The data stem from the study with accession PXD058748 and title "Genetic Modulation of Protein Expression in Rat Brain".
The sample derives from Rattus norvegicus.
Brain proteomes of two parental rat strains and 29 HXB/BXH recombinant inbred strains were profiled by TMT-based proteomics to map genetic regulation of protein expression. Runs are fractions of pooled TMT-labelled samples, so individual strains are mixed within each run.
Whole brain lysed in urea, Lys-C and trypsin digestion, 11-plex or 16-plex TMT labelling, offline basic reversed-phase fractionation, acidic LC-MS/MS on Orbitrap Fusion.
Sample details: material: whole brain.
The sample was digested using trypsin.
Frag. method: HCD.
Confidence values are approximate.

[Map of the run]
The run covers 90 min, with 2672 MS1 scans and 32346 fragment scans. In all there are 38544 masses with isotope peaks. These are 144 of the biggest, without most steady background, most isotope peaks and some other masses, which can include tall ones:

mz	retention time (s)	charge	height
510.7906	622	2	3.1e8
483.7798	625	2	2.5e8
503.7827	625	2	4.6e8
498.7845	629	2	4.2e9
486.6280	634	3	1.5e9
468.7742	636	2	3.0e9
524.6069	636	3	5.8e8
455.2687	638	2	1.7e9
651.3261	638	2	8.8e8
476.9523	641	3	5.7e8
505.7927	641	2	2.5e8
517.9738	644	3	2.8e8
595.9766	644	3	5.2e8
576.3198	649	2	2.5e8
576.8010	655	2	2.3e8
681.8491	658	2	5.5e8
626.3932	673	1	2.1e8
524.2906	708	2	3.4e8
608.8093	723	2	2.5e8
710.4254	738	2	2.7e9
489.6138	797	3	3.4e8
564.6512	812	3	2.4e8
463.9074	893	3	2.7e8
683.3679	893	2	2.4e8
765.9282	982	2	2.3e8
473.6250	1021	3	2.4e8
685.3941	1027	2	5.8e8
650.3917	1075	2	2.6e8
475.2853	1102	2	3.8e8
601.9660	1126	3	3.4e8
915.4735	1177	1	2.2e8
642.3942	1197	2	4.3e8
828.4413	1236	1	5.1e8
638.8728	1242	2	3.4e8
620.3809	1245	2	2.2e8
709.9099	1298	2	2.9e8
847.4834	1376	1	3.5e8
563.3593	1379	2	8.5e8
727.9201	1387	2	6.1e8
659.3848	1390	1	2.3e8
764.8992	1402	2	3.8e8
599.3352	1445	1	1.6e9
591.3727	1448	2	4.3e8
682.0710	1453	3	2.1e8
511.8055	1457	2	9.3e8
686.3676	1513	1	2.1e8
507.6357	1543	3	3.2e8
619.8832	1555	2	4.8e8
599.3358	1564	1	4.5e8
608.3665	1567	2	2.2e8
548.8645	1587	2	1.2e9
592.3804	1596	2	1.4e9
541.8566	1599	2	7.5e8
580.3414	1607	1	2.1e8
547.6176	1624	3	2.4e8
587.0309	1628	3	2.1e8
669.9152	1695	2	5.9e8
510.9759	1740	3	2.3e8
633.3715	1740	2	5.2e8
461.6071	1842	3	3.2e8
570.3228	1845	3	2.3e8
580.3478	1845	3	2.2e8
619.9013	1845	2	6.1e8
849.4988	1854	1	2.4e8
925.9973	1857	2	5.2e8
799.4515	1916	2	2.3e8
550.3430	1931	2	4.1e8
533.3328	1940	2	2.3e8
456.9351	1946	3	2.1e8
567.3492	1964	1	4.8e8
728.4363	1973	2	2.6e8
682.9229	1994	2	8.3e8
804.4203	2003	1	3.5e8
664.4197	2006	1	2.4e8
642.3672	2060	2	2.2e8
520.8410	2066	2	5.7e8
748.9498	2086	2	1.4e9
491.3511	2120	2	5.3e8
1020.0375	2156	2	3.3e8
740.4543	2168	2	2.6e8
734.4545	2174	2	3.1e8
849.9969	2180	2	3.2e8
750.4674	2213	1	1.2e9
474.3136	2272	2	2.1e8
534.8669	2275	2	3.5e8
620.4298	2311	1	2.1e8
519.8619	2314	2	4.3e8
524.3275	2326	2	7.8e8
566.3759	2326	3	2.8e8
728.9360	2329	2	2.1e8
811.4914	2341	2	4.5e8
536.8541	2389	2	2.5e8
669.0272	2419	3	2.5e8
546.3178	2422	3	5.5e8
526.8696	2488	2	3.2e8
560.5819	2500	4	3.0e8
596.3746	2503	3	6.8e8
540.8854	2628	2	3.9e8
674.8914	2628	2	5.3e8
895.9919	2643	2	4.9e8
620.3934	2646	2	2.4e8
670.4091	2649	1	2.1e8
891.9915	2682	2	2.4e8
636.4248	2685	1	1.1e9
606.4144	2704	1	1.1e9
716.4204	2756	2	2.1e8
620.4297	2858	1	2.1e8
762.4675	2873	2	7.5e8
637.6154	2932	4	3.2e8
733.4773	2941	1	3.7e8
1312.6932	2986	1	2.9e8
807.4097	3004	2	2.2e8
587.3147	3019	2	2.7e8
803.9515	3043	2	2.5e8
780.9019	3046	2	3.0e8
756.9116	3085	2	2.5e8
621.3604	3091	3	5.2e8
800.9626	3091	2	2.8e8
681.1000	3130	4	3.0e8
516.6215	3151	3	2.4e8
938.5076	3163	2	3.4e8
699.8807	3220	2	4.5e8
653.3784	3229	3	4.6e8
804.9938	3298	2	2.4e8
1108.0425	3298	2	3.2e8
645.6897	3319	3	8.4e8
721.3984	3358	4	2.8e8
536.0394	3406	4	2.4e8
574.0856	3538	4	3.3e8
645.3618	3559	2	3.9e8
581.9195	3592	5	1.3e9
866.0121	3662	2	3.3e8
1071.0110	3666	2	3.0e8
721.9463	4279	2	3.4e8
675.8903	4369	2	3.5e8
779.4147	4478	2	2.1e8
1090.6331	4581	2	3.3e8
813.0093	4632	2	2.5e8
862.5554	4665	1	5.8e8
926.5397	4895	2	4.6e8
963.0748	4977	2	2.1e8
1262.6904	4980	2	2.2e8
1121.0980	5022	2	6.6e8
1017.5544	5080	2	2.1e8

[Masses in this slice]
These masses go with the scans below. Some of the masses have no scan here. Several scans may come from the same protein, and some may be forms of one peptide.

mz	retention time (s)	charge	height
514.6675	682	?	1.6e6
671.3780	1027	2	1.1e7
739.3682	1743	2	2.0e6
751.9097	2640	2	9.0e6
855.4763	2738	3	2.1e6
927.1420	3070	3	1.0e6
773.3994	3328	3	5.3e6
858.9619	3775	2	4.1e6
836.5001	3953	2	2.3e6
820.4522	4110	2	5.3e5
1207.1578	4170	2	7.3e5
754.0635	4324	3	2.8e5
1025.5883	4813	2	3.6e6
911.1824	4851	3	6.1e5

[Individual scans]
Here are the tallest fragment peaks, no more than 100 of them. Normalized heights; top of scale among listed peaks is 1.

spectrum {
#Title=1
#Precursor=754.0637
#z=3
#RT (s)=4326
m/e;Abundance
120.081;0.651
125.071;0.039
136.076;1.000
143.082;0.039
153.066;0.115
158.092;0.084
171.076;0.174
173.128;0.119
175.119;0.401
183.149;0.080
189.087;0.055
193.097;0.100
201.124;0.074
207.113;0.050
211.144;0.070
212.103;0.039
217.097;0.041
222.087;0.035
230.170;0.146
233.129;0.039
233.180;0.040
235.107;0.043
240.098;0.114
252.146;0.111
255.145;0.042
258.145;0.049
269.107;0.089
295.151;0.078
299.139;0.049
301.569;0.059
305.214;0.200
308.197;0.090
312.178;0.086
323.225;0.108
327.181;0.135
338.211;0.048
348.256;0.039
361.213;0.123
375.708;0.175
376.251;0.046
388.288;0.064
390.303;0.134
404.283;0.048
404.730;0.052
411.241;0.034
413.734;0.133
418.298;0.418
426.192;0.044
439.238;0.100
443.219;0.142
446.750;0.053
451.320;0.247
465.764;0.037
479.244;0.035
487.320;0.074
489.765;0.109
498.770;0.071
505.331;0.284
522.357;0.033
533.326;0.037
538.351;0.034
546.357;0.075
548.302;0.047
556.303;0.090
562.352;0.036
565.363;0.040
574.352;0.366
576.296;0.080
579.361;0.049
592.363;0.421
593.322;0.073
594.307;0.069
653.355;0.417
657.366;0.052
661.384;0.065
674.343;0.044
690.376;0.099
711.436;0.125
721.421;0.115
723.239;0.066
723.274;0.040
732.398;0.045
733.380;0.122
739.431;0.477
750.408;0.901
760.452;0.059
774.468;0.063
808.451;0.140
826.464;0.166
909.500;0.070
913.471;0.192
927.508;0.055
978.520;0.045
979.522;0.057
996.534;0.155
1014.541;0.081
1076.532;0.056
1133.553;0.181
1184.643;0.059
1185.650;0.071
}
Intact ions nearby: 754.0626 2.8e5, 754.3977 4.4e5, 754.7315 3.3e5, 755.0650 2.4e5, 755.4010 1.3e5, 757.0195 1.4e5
Candidates, best first:
1. (tmtpro)-LSSFSTSLGYYPPIMHR	0.99
Source protein: NADH-ubiquinone oxidoreductase chain 5 (Mt-nd5, P11661)
Assigned peaks: [(175.119, "y1"), (312.178, "y2"), (443.219, "y3"), (556.303, "y4"), (653.355, "y5"), (327.181, "y5^2"), (750.408, "y6"), (375.708, "y6^2"), (913.471, "y7"), (1076.532, "y8"), (1133.553, "y9"), (418.298, "b1"), (505.331, "b2"), (592.363, "b3"), (739.431, "b4"), (826.464, "b5"), (927.508, "b6"), (1014.541, "b7"), (1184.643, "b9"), (158.092, "y1-NH3"), (295.151, "y2-NH3"), (426.192, "y3-NH3"), (733.380, "y6-NH3"), (487.320, "b2-H2O"), (574.352, "b3-H2O"), (721.421, "b4-H2O"), (808.451, "b5-H2O"), (909.500, "b6-H2O"), (996.534, "b7-H2O"), (390.303, "a1"), (711.436, "a4"), (171.076, "internal ST-H2O"), (173.128, "internal SL-CO"), (183.149, "internal PI-CO"), (189.087, "internal ST"), (201.124, "internal SL"), (207.113, "internal SF-CO"), (211.144, "internal PI"), (217.097, "internal SF-H2O"), (235.107, "internal SF"), (258.145, "internal SLG"), (269.107, "internal MH"), (308.197, "internal PPI"), (439.238, "internal PPIM"), (479.244, "internal PIMH"), (576.296, "internal PPIMH"), (120.081, "imm F"), (136.076, "imm Y"), (305.214, "cleaved tag"), (1185.650, "b9 isotope")]

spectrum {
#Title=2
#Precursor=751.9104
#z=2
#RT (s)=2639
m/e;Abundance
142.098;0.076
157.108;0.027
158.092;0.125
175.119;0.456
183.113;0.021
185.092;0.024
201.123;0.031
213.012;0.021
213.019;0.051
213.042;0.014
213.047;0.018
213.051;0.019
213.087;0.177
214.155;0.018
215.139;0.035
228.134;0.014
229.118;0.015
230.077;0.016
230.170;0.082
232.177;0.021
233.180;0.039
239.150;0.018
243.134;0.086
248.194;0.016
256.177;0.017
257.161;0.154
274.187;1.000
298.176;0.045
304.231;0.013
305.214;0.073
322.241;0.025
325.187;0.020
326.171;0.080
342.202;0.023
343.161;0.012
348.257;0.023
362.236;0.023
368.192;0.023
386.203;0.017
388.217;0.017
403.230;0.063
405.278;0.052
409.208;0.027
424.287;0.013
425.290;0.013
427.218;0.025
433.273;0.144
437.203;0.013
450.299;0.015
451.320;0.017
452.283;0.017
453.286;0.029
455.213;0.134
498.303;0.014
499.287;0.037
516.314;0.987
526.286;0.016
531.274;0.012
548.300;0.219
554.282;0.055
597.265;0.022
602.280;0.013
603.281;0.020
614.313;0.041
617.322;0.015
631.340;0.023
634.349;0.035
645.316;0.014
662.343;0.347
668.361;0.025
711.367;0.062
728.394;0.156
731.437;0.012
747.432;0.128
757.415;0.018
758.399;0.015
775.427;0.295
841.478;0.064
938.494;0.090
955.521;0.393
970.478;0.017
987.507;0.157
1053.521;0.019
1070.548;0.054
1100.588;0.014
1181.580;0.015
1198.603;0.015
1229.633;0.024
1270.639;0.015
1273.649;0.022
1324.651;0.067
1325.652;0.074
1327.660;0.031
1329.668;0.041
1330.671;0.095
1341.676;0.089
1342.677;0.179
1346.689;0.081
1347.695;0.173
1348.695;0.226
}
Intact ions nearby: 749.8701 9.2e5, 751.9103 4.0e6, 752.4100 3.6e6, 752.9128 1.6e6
Candidates, best first:
1. (tmtpro)-QDNLPDIEVR	0.99
Source protein: RCG34143 (Krt222, A6HIX3)
Assigned peaks: [(175.119, "y1"), (274.187, "y2"), (403.230, "y3"), (516.314, "y4"), (631.340, "y5"), (728.394, "y6"), (841.478, "y7"), (955.521, "y8"), (1070.548, "y9"), (433.273, "b1"), (548.300, "b2"), (662.343, "b3"), (775.427, "b4"), (987.507, "b6"), (1100.588, "b7"), (1229.633, "b8"), (157.108, "y1-H2O"), (158.092, "y1-NH3"), (256.177, "y2-H2O"), (257.161, "y2-NH3"), (386.203, "y3-NH3"), (498.303, "y4-H2O"), (499.287, "y4-NH3"), (614.313, "y5-NH3"), (711.367, "y6-NH3"), (938.494, "y8-NH3"), (1053.521, "y9-NH3"), (531.274, "b2-NH3"), (645.316, "b3-NH3"), (757.415, "b4-H2O"), (758.399, "b4-NH3"), (970.478, "b6-NH3"), (405.278, "a1"), (634.349, "a3"), (747.432, "a4"), (185.092, "internal PD-CO"), (201.123, "internal DI-CO"), (213.087, "internal PD"), (215.139, "internal IE-CO"), (228.134, "internal NL"), (229.118, "internal DI"), (230.077, "internal DN"), (243.134, "internal IE"), (325.187, "internal NLP"), (326.171, "internal LPD"), (342.202, "internal IEV"), (343.161, "internal DNL"), (455.213, "internal PDIE"), (554.282, "internal PDIEV"), (305.214, "cleaved tag")]

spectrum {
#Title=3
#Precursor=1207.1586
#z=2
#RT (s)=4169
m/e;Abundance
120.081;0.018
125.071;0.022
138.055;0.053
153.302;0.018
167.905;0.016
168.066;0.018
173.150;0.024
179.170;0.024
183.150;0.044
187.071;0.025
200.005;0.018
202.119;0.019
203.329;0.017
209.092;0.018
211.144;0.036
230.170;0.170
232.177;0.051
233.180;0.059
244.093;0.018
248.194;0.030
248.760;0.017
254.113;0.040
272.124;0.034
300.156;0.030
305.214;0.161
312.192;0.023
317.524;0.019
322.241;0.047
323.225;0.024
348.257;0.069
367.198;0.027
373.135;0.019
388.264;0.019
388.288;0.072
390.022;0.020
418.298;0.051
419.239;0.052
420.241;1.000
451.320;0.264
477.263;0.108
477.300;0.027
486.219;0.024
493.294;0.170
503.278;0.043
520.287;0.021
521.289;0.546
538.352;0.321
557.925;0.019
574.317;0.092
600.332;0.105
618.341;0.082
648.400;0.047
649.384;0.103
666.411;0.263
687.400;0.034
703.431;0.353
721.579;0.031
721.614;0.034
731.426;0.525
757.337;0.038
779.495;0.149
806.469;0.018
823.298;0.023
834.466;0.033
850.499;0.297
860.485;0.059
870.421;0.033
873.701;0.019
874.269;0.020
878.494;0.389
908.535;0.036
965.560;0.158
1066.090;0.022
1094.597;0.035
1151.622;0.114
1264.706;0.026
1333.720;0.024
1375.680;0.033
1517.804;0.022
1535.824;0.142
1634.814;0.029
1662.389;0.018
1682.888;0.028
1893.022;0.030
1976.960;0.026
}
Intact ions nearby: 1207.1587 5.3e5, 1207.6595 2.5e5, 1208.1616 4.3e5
Candidates, best first:
1. (tmtpro)-DTPLFPSSLGEGEIQSK(tmtpro)	0.99
Source protein: GTPase activating Rap/RanGAP domain-like 3 (Garnl3, A0A8I5ZUD1)
Assigned peaks: [(451.320, "y1"), (538.352, "y2"), (666.411, "y3"), (779.495, "y4"), (908.535, "y5"), (965.560, "y6"), (1094.597, "y7"), (1151.622, "y8"), (1264.706, "y9"), (1535.824, "y12"), (1682.888, "y13"), (1893.022, "y15"), (420.241, "b1"), (521.289, "b2"), (618.341, "b3"), (731.426, "b4"), (878.494, "b5"), (1634.814, "b13"), (648.400, "y3-H2O"), (649.384, "y3-NH3"), (1333.720, "y10-H2O"), (1517.804, "y12-H2O"), (503.278, "b2-H2O"), (600.332, "b3-H2O"), (860.485, "b5-H2O"), (493.294, "a2"), (703.431, "a4"), (850.499, "a5"), (183.150, "internal PL-CO"), (187.071, "internal GE"), (211.144, "internal PL"), (244.093, "internal GEG"), (254.113, "internal PSS-H2O"), (272.124, "internal PSS"), (300.156, "internal LGE"), (312.192, "internal TPL"), (373.135, "internal GEGE"), (120.081, "imm F"), (305.214, "cleaved tag")]

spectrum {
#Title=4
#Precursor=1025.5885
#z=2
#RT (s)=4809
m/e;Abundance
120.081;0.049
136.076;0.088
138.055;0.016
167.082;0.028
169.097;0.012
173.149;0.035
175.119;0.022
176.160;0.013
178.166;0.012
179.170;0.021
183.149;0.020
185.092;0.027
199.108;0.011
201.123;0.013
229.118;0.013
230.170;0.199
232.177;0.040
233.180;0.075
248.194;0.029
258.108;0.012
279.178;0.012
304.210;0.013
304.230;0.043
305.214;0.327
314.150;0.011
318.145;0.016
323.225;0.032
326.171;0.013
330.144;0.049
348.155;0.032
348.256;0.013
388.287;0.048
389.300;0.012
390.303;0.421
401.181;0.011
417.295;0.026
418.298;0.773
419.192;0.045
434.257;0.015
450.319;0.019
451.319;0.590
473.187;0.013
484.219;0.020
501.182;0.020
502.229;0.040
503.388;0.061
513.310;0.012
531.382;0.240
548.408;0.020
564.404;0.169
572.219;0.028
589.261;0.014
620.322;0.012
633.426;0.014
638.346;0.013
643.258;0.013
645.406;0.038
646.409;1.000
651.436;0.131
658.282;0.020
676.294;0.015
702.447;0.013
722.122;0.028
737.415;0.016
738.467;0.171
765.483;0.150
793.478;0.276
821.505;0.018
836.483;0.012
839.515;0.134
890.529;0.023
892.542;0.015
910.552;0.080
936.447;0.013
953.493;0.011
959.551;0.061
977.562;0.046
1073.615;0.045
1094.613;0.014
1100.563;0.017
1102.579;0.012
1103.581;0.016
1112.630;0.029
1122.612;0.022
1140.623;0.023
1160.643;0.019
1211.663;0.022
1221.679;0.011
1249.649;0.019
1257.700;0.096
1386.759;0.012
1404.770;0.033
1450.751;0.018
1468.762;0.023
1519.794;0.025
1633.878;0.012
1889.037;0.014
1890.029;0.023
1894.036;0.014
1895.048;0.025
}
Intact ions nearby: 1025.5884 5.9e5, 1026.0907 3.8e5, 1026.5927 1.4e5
Candidates, best first:
1. (tmtpro)-LIDFPSYATSSIK(tmtpro)	0.99
Source protein: NADH-ubiquinone oxidoreductase chain 5 (Mt-nd5, P11661)
Assigned peaks: [(451.319, "y1"), (564.404, "y2"), (651.436, "y3"), (738.467, "y4"), (839.515, "y5"), (910.552, "y6"), (1073.615, "y7"), (1160.643, "y8"), (1257.700, "y9"), (1404.770, "y10"), (1519.794, "y11"), (418.298, "b1"), (531.382, "b2"), (646.409, "b3"), (793.478, "b4"), (890.529, "b5"), (977.562, "b6"), (1140.623, "b7"), (1211.663, "b8"), (633.426, "y3-H2O"), (821.505, "y5-H2O"), (892.542, "y6-H2O"), (1386.759, "y10-H2O"), (959.551, "b6-H2O"), (1122.612, "b7-H2O"), (1468.762, "b11-H2O"), (390.303, "a1"), (503.388, "a2"), (765.483, "a4"), (1112.630, "a7"), (167.082, "internal PS-H2O"), (185.092, "internal PS"), (201.123, "internal SI"), (229.118, "internal ID"), (330.144, "internal PSY-H2O"), (348.155, "internal PSY"), (419.192, "internal PSYA"), (120.081, "imm F"), (136.076, "imm Y"), (305.214, "cleaved tag")]

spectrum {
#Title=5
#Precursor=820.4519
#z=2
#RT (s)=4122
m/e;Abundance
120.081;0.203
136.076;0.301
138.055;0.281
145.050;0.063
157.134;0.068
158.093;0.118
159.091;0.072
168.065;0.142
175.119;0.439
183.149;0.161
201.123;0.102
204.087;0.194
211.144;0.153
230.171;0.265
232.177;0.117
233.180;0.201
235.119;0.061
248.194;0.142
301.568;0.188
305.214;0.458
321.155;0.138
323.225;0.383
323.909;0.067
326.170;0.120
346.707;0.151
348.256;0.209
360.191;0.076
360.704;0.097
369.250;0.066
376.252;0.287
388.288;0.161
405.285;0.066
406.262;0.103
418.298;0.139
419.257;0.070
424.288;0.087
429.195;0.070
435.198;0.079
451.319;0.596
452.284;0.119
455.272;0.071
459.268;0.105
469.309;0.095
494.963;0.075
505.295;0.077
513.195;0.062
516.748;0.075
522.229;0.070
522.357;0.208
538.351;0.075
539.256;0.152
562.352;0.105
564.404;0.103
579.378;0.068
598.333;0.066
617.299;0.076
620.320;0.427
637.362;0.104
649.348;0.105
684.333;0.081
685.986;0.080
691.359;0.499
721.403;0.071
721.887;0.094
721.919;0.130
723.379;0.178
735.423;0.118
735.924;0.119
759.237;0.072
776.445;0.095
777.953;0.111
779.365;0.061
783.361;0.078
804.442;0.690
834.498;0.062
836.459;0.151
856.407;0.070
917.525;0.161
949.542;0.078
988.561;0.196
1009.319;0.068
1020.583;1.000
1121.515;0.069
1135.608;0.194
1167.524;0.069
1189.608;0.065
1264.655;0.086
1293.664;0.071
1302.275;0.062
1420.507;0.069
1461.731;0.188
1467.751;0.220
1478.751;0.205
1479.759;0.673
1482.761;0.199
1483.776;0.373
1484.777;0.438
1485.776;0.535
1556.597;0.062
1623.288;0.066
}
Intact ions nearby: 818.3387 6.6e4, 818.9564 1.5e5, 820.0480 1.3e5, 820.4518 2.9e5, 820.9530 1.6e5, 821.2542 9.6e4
Candidates, best first:
1. (tmtpro)-AEDAIIALSNYR	0.99
Source protein: Phosphatidylinositol-3,5-bisphosphate 3-phosphatase MTMR3 (Mtmr3, Q5PQT2)
Assigned peaks: [(175.119, "y1"), (539.256, "y4"), (723.379, "y6"), (836.459, "y7"), (949.542, "y8"), (1020.583, "y9"), (1135.608, "y10"), (1264.655, "y11"), (376.252, "b1"), (505.295, "b2"), (620.320, "b3"), (691.359, "b4"), (804.442, "b5"), (917.525, "b6"), (988.561, "b7"), (158.093, "y1-NH3"), (321.155, "y2-NH3"), (435.198, "y3-NH3"), (522.229, "y4-NH3"), (348.256, "a1"), (776.445, "a5"), (369.250, "internal AIIA"), (429.195, "internal EDAI"), (136.076, "imm Y"), (305.214, "cleaved tag")]

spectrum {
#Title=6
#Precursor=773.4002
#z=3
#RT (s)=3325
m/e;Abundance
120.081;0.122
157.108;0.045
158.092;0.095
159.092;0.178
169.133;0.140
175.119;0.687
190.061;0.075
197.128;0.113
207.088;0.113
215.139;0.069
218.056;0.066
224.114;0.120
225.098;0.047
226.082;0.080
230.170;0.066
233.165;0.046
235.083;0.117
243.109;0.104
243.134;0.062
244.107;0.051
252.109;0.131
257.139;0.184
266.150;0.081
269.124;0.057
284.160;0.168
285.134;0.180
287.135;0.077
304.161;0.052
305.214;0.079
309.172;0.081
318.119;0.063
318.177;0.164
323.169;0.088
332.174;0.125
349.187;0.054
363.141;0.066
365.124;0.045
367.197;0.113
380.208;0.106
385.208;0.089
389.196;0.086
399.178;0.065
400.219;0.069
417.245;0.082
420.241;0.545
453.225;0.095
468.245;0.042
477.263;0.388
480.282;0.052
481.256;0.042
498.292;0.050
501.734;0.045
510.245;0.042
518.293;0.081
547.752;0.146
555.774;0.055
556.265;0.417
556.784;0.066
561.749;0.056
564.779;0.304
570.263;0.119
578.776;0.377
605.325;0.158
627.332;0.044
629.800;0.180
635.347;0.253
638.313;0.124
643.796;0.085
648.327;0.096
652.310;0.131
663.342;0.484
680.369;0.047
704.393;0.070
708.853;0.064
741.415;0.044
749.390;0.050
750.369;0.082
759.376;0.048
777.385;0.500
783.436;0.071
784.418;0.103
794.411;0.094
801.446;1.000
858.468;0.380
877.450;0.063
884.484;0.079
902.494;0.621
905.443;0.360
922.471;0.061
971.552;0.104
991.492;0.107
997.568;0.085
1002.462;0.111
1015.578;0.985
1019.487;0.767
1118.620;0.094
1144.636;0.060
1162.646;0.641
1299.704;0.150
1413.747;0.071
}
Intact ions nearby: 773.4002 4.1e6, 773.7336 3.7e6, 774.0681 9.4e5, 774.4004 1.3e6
Candidates, best first:
1. (tmtpro)-DGWNQNHFITPVSTLER	0.99
Source protein: Plakophilin 4 (Pkp4, F1M2K6)
Assigned peaks: [(175.119, "y1"), (304.161, "y2"), (417.245, "y3"), (518.293, "y4"), (605.325, "y5"), (704.393, "y6"), (801.446, "y7"), (902.494, "y8"), (1015.578, "y9"), (1162.646, "y10"), (1299.704, "y11"), (1413.747, "y12"), (420.241, "b1"), (477.263, "b2"), (663.342, "b3"), (777.385, "b4"), (905.443, "b5"), (1019.487, "b6"), (578.776, "b7^2"), (652.310, "b8^2"), (708.853, "b9^2"), (759.376, "b10^2"), (157.108, "y1-H2O"), (158.092, "y1-NH3"), (287.135, "y2-NH3"), (400.219, "y3-NH3"), (783.436, "y7-H2O"), (784.418, "y7-NH3"), (884.484, "y8-H2O"), (997.568, "y9-H2O"), (1144.636, "y10-H2O"), (1002.462, "b6-NH3"), (570.263, "b7-NH3^2"), (643.796, "b8-NH3^2"), (750.369, "b10-H2O^2"), (635.347, "a3"), (749.390, "a4"), (877.450, "a5"), (991.492, "a6"), (169.133, "internal PV-CO"), (197.128, "internal PV"), (215.139, "internal IT"), (224.114, "internal NH-CO"), (243.109, "internal NQ"), (243.134, "internal LE"), (244.107, "internal GW"), (252.109, "internal NH"), (257.139, "internal HF-CO"), (266.150, "internal PVS-H2O"), (284.160, "internal PVS"), (285.134, "internal HF"), (385.208, "internal TPVS"), (399.178, "internal NHF"), (498.292, "internal PVSTL"), (627.332, "internal PVSTLE"), (120.081, "imm F"), (159.092, "imm W"), (305.214, "cleaved tag")]

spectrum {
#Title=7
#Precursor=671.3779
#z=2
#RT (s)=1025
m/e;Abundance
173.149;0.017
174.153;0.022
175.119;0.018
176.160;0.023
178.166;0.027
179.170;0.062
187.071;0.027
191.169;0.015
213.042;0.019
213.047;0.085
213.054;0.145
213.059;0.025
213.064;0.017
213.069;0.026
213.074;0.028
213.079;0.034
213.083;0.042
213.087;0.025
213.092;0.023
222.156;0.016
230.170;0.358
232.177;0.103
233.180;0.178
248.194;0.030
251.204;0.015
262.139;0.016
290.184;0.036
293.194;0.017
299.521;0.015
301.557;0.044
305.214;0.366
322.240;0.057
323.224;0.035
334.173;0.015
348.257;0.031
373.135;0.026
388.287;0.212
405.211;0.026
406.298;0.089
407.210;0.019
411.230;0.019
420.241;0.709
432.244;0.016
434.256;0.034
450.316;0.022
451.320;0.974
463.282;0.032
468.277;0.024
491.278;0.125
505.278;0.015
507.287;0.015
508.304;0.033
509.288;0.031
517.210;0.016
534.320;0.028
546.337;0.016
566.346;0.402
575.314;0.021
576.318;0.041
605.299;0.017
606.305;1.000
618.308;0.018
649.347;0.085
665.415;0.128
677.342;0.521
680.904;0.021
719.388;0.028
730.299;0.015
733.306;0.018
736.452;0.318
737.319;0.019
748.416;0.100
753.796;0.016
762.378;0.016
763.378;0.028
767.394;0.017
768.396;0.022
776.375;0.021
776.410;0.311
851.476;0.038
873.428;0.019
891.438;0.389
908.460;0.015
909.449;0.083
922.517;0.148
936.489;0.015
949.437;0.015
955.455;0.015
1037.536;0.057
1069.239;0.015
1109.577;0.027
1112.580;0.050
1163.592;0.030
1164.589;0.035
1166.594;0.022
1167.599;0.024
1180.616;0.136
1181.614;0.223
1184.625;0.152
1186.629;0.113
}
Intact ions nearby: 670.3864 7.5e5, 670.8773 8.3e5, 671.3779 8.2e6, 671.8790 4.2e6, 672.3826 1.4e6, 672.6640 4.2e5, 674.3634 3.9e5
Candidates, best first:
1. (tmtpro)-DADAVDK(tmtpro)	0.99
Source protein: Protein S100-A1 (S100a1, P35467)
Assigned peaks: [(451.320, "y1"), (566.346, "y2"), (665.415, "y3"), (736.452, "y4"), (851.476, "y5"), (922.517, "y6"), (420.241, "b1"), (491.278, "b2"), (606.305, "b3"), (677.342, "b4"), (776.410, "b5"), (891.438, "b6"), (873.428, "b6-H2O"), (463.282, "a2"), (649.347, "a4"), (748.416, "a5"), (187.071, "internal AD"), (305.214, "cleaved tag")]

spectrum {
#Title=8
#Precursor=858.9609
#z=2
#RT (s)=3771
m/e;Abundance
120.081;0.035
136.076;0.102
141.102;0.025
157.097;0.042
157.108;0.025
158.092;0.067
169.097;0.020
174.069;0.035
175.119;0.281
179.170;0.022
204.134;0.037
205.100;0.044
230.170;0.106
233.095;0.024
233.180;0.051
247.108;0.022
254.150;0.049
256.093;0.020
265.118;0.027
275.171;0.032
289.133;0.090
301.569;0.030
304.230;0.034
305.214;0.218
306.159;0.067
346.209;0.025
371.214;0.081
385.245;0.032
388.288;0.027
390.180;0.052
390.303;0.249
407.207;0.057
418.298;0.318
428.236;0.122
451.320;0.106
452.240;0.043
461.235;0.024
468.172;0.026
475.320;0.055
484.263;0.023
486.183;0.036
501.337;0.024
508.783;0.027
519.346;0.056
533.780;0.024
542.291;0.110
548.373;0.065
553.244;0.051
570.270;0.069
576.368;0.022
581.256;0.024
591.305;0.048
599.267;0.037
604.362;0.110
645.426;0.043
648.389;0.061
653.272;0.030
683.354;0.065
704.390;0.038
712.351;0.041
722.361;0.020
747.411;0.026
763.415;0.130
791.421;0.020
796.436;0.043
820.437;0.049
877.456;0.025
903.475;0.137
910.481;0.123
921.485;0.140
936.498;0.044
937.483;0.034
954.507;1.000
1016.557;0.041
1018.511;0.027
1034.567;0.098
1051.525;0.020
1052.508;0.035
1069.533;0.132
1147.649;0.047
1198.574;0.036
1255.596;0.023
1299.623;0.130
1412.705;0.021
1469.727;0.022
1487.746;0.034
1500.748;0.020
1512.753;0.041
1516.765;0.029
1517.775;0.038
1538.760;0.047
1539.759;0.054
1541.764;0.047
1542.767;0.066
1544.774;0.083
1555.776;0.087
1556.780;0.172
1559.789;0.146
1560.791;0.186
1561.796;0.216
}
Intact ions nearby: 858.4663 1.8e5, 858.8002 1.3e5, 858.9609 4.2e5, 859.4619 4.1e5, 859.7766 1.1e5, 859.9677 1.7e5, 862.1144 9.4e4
Candidates, best first:
1. (tmtpro)-ITEDGTLLYTMR	0.99
Source protein: Gamma-aminobutyric acid receptor subunit alpha-1 (Gabra1, P62813)
Assigned peaks: [(175.119, "y1"), (306.159, "y2"), (407.207, "y3"), (570.270, "y4"), (683.354, "y5"), (796.436, "y6"), (954.507, "y8"), (1069.533, "y9"), (1198.574, "y10"), (1299.623, "y11"), (418.298, "b1"), (519.346, "b2"), (648.389, "b3"), (763.415, "b4"), (820.437, "b5"), (921.485, "b6"), (1034.567, "b7"), (1147.649, "b8"), (157.108, "y1-H2O"), (158.092, "y1-NH3"), (289.133, "y2-NH3"), (390.180, "y3-NH3"), (553.244, "y4-NH3"), (936.498, "y8-H2O"), (937.483, "y8-NH3"), (1051.525, "y9-H2O"), (1052.508, "y9-NH3"), (501.337, "b2-H2O"), (903.475, "b6-H2O"), (1016.557, "b7-H2O"), (390.303, "a1"), (205.100, "internal TM-CO"), (233.095, "internal TM"), (247.108, "internal YT-H2O"), (265.118, "internal YT"), (385.245, "internal GTLL"), (136.076, "imm Y"), (305.214, "cleaved tag")]

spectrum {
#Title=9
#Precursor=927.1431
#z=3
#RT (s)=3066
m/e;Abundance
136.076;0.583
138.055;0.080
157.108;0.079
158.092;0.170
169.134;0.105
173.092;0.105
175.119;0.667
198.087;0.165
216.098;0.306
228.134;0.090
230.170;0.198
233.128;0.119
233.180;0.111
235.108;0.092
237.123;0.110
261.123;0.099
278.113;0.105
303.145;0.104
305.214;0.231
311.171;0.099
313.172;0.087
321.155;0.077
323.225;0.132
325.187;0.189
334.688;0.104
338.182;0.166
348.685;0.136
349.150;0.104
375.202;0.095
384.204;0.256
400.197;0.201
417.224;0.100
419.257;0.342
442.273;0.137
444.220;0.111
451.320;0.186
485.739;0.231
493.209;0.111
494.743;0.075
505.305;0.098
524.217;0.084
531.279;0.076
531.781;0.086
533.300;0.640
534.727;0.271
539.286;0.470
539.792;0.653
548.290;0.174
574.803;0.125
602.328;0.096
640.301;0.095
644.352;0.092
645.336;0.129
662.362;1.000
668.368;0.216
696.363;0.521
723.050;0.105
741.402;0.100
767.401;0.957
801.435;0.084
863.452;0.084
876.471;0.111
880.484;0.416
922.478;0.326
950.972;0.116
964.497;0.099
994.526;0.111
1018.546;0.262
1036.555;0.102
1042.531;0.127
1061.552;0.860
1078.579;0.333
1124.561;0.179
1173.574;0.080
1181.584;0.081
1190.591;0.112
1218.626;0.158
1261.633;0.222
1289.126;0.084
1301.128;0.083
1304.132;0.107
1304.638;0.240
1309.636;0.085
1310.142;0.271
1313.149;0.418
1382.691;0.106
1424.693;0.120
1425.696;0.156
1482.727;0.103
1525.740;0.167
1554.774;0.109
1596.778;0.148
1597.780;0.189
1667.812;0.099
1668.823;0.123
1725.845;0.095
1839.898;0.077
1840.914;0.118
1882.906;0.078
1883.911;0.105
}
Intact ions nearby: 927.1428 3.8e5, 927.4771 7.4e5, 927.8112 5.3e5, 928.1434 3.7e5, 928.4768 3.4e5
Candidates, best first:
1. (tmtpro)-NNYALNTAATYAEPYRPVQYR	0.99
Source protein: Plakophilin 4 (Pkp4, F1M2K6)
Assigned peaks: [(175.119, "y1"), (338.182, "y2"), (662.362, "y5"), (1078.579, "y8"), (539.792, "y8^2"), (1042.531, "y18^2"), (419.257, "b1"), (533.300, "b2"), (696.363, "b3"), (767.401, "b4"), (880.484, "b5"), (994.526, "b6"), (157.108, "y1-H2O"), (158.092, "y1-NH3"), (321.155, "y2-NH3"), (645.336, "y5-NH3"), (801.435, "y6-NH3"), (964.497, "y7-NH3"), (1061.552, "y8-NH3"), (531.279, "y8-NH3^2"), (1190.591, "y9-NH3"), (1261.633, "y10-NH3"), (1424.693, "y11-NH3"), (1525.740, "y12-NH3"), (1596.778, "y13-NH3"), (1667.812, "y14-NH3"), (1882.906, "y16-NH3"), (863.452, "b5-NH3"), (1554.774, "b12-H2O"), (505.305, "a2"), (668.368, "a3"), (173.092, "internal TA"), (198.087, "internal NT-H2O"), (216.098, "internal NT"), (228.134, "internal LN"), (233.128, "internal PY-CO"), (235.108, "internal YA"), (261.123, "internal PY"), (278.113, "internal NY"), (325.187, "internal PVQ"), (349.150, "internal NYA"), (417.224, "internal PYR"), (741.402, "internal PYRPVQ"), (136.076, "imm Y"), (305.214, "cleaved tag"), (531.781, "y8-NH3^2 isotope"), (1425.696, "y11-NH3 isotope"), (1597.780, "y13-NH3 isotope"), (1668.823, "y14-NH3 isotope"), (1883.911, "y16-NH3 isotope")]

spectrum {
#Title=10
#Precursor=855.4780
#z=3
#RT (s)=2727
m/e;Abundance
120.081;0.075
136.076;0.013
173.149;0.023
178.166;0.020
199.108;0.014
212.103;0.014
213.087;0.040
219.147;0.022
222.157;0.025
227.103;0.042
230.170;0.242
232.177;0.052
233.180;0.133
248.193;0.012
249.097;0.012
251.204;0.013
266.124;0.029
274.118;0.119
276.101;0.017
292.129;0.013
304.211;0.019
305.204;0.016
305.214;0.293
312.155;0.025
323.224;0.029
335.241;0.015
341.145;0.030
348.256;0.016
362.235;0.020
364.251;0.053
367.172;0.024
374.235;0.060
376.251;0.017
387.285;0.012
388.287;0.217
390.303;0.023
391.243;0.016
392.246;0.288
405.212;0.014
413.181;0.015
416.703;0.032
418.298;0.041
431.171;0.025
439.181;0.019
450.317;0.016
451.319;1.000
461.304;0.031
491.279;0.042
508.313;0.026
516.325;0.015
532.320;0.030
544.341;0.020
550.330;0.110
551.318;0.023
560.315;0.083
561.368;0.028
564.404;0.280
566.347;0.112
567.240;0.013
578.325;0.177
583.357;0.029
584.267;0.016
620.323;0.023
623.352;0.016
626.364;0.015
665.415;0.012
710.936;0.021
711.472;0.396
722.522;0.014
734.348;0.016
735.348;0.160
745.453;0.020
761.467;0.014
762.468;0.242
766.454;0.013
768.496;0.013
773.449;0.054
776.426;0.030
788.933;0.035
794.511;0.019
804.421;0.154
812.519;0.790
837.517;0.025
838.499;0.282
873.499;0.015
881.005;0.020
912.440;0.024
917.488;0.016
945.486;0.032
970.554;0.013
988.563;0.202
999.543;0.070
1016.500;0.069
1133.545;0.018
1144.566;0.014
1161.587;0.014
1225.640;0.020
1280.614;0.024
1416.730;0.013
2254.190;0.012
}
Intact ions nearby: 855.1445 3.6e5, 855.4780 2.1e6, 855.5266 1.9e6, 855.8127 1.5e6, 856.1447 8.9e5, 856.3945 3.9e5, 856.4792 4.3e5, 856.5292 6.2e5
Candidates, best first:
1. (tmtpro)-SWPEPDQK(tmtpro)PEPVDK(tmtpro)	0.99
Source protein: Ubiquitin-like 7 (Ubl7, A0A8I5ZWS3)
Assigned peaks: [(451.319, "y1"), (566.347, "y2"), (665.415, "y3"), (762.468, "y4"), (988.563, "y6"), (710.936, "y7^2"), (881.005, "y10^2"), (392.246, "b1"), (578.325, "b2"), (804.421, "b4"), (1016.500, "b6"), (1144.566, "b7"), (788.933, "b8^2"), (873.499, "y5-H2O"), (970.554, "y6-H2O"), (766.454, "y8-NH3^2"), (560.315, "b2-H2O"), (364.251, "a1"), (550.330, "a2"), (776.426, "a4"), (312.155, "internal PVD"), (341.145, "internal PDQ"), (413.181, "internal WPE"), (439.181, "internal PEPD"), (567.240, "internal PEPDQ"), (773.449, "internal PDQK(tmtpro)"), (999.543, "internal PEPDQK(tmtpro)"), (305.214, "cleaved tag")]

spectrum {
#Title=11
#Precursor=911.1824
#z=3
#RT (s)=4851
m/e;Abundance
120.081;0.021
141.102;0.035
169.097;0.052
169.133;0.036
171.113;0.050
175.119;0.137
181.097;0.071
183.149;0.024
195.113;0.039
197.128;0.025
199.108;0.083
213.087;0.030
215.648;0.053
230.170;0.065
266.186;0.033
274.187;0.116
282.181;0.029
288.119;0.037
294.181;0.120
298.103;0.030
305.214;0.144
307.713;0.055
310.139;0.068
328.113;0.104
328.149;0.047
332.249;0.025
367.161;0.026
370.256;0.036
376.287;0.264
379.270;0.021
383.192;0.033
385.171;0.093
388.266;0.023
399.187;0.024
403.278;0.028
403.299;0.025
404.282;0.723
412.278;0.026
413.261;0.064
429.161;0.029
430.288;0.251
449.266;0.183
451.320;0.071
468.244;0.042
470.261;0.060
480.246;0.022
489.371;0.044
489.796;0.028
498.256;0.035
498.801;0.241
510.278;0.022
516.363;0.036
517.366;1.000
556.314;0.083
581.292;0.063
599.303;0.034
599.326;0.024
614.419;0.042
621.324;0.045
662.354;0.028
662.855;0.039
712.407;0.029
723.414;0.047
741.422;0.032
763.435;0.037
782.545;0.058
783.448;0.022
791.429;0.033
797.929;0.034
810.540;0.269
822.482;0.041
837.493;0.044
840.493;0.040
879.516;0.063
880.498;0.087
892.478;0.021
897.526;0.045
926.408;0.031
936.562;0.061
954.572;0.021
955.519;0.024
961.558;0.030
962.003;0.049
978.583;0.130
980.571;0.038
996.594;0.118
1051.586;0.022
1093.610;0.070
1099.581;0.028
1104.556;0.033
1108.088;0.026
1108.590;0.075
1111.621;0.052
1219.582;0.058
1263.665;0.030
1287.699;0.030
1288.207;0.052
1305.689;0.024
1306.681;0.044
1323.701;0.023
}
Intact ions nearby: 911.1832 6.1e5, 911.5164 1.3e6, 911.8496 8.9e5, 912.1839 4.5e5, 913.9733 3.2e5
Candidates, best first:
1. (tmtpro)-VLPPVPTEGLTPDDVPALADRVR	0.99
Source protein: 1-acyl-sn-glycerol-3-phosphate acyltransferase (Agpat1, F7EQT9)
Assigned peaks: [(175.119, "y1"), (274.187, "y2"), (430.288, "y3"), (215.648, "y3^2"), (897.526, "y8"), (449.266, "y8^2"), (996.594, "y9"), (498.801, "y9^2"), (1111.621, "y10"), (556.314, "y10^2"), (1323.701, "y12"), (662.354, "y12^2"), (797.929, "y15^2"), (1108.088, "y21^2"), (404.282, "b1"), (517.366, "b2"), (614.419, "b3"), (810.540, "b5"), (412.278, "y3-H2O"), (413.261, "y3-NH3"), (599.326, "y5-NH3"), (712.407, "y6-NH3"), (783.448, "y7-NH3"), (879.516, "y8-H2O"), (880.498, "y8-NH3"), (978.583, "y9-H2O"), (489.796, "y9-H2O^2"), (1093.610, "y10-H2O"), (1305.689, "y12-H2O"), (1306.681, "y12-NH3"), (1099.581, "y21-NH3^2"), (376.287, "a1"), (489.371, "a2"), (782.545, "a5"), (141.102, "internal PA-CO"), (169.097, "internal PA"), (169.133, "internal PV-CO"), (171.113, "internal GL"), (181.097, "internal PT-H2O"), (195.113, "internal PP"), (197.128, "internal PV"), (199.108, "internal PT"), (213.087, "internal PD"), (282.181, "internal PAL"), (288.119, "internal TEG"), (294.181, "internal PPV"), (310.139, "internal PTE-H2O"), (328.113, "internal PDD"), (328.149, "internal PTE"), (383.192, "internal DVPA"), (385.171, "internal PTEG"), (429.161, "internal TPDD"), (468.244, "internal PALAD"), (498.256, "internal PTEGL"), (581.292, "internal PVPTEG"), (599.303, "internal PTEGLT"), (621.324, "internal PPVPTE"), (305.214, "cleaved tag"), (662.855, "y12^2 isotope")]

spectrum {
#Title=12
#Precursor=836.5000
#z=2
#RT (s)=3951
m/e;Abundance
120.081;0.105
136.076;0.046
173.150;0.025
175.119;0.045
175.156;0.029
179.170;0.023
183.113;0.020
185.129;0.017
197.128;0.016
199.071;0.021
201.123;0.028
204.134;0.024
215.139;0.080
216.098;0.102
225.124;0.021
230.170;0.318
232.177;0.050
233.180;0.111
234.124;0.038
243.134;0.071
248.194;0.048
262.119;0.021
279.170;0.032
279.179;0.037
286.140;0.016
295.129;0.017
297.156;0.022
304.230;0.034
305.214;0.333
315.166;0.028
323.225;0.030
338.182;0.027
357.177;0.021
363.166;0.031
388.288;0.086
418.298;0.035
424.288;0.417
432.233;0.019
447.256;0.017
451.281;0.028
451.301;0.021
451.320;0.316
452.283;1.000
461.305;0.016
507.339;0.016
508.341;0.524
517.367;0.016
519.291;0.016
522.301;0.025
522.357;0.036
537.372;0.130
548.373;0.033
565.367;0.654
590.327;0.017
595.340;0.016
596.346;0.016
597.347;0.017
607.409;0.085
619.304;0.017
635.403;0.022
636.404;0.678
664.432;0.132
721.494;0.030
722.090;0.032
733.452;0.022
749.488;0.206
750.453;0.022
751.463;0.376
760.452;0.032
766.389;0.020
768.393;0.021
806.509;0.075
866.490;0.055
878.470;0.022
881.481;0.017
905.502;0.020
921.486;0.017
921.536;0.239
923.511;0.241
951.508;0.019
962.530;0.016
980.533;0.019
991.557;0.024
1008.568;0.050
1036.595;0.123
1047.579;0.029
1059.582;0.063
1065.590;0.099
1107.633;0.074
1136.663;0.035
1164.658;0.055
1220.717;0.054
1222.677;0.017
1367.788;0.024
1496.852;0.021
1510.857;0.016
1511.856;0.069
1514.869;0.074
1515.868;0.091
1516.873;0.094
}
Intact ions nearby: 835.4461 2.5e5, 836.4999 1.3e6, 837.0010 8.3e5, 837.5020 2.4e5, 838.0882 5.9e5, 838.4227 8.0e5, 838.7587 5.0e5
Candidates, best first:
1. (tmtpro)-FLALGDSGVGK(tmtpro)	0.99
Source protein: Ras-related protein Rab-27A (Rab27a, P23640)
Assigned peaks: [(451.320, "y1"), (508.341, "y2"), (607.409, "y3"), (664.432, "y4"), (751.463, "y5"), (866.490, "y6"), (923.511, "y7"), (1036.595, "y8"), (1107.633, "y9"), (1220.717, "y10"), (452.283, "b1"), (565.367, "b2"), (636.404, "b3"), (749.488, "b4"), (806.509, "b5"), (921.536, "b6"), (1008.568, "b7"), (1065.590, "b8"), (1164.658, "b9"), (733.452, "y5-H2O"), (905.502, "y7-H2O"), (1047.579, "b8-H2O"), (424.288, "a1"), (537.372, "a2"), (721.494, "a4"), (1136.663, "a9"), (185.129, "internal LA"), (286.140, "internal LGD"), (357.177, "internal ALGD"), (120.081, "imm F"), (305.214, "cleaved tag")]

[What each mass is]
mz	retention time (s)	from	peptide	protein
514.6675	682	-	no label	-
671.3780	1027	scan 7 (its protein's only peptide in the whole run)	(tmtpro)-DADAVDK(tmtpro)	S100a1 (rests on one peptide)
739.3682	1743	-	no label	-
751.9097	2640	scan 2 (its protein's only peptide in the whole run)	(tmtpro)-QDNLPDIEVR	Krt222 (rests on one peptide)
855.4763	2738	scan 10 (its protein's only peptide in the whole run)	(tmtpro)-SWPEPDQK(tmtpro)PEPVDK(tmtpro)	Ubl7 (rests on one peptide)
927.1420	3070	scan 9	(tmtpro)-NNYALNTAATYAEPYRPVQYR	Pkp4
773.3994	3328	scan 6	(tmtpro)-DGWNQNHFITPVSTLER	Pkp4
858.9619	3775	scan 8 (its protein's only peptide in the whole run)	(tmtpro)-ITEDGTLLYTMR	Gabra1 (rests on one peptide)
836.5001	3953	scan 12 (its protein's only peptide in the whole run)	(tmtpro)-FLALGDSGVGK(tmtpro)	Rab27a (rests on one peptide)
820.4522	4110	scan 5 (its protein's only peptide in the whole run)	(tmtpro)-AEDAIIALSNYR	Mtmr3 (rests on one peptide)
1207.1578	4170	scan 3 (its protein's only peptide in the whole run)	(tmtpro)-DTPLFPSSLGEGEIQSK(tmtpro)	Garnl3 (rests on one peptide)
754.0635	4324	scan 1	(tmtpro)-LSSFSTSLGYYPPIMHR	Mt-nd5
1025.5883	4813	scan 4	(tmtpro)-LIDFPSYATSSIK(tmtpro)	Mt-nd5
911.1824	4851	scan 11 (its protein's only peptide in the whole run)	(tmtpro)-VLPPVPTEGLTPDDVPALADRVR	Agpat1 (rests on one peptide)

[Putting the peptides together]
- Scans 1 and 4: 2 peptides of NADH-ubiquinone oxidoreductase chain 5 (Mt-nd5, P11661). These scans cover residues 29-41 and 518-534 of its 609 residues.
- Scans 6 and 9: 2 peptides of Plakophilin 4 (Pkp4, F1M2K6). These scans cover residues 423-443 and 959-975 of its 1146 residues.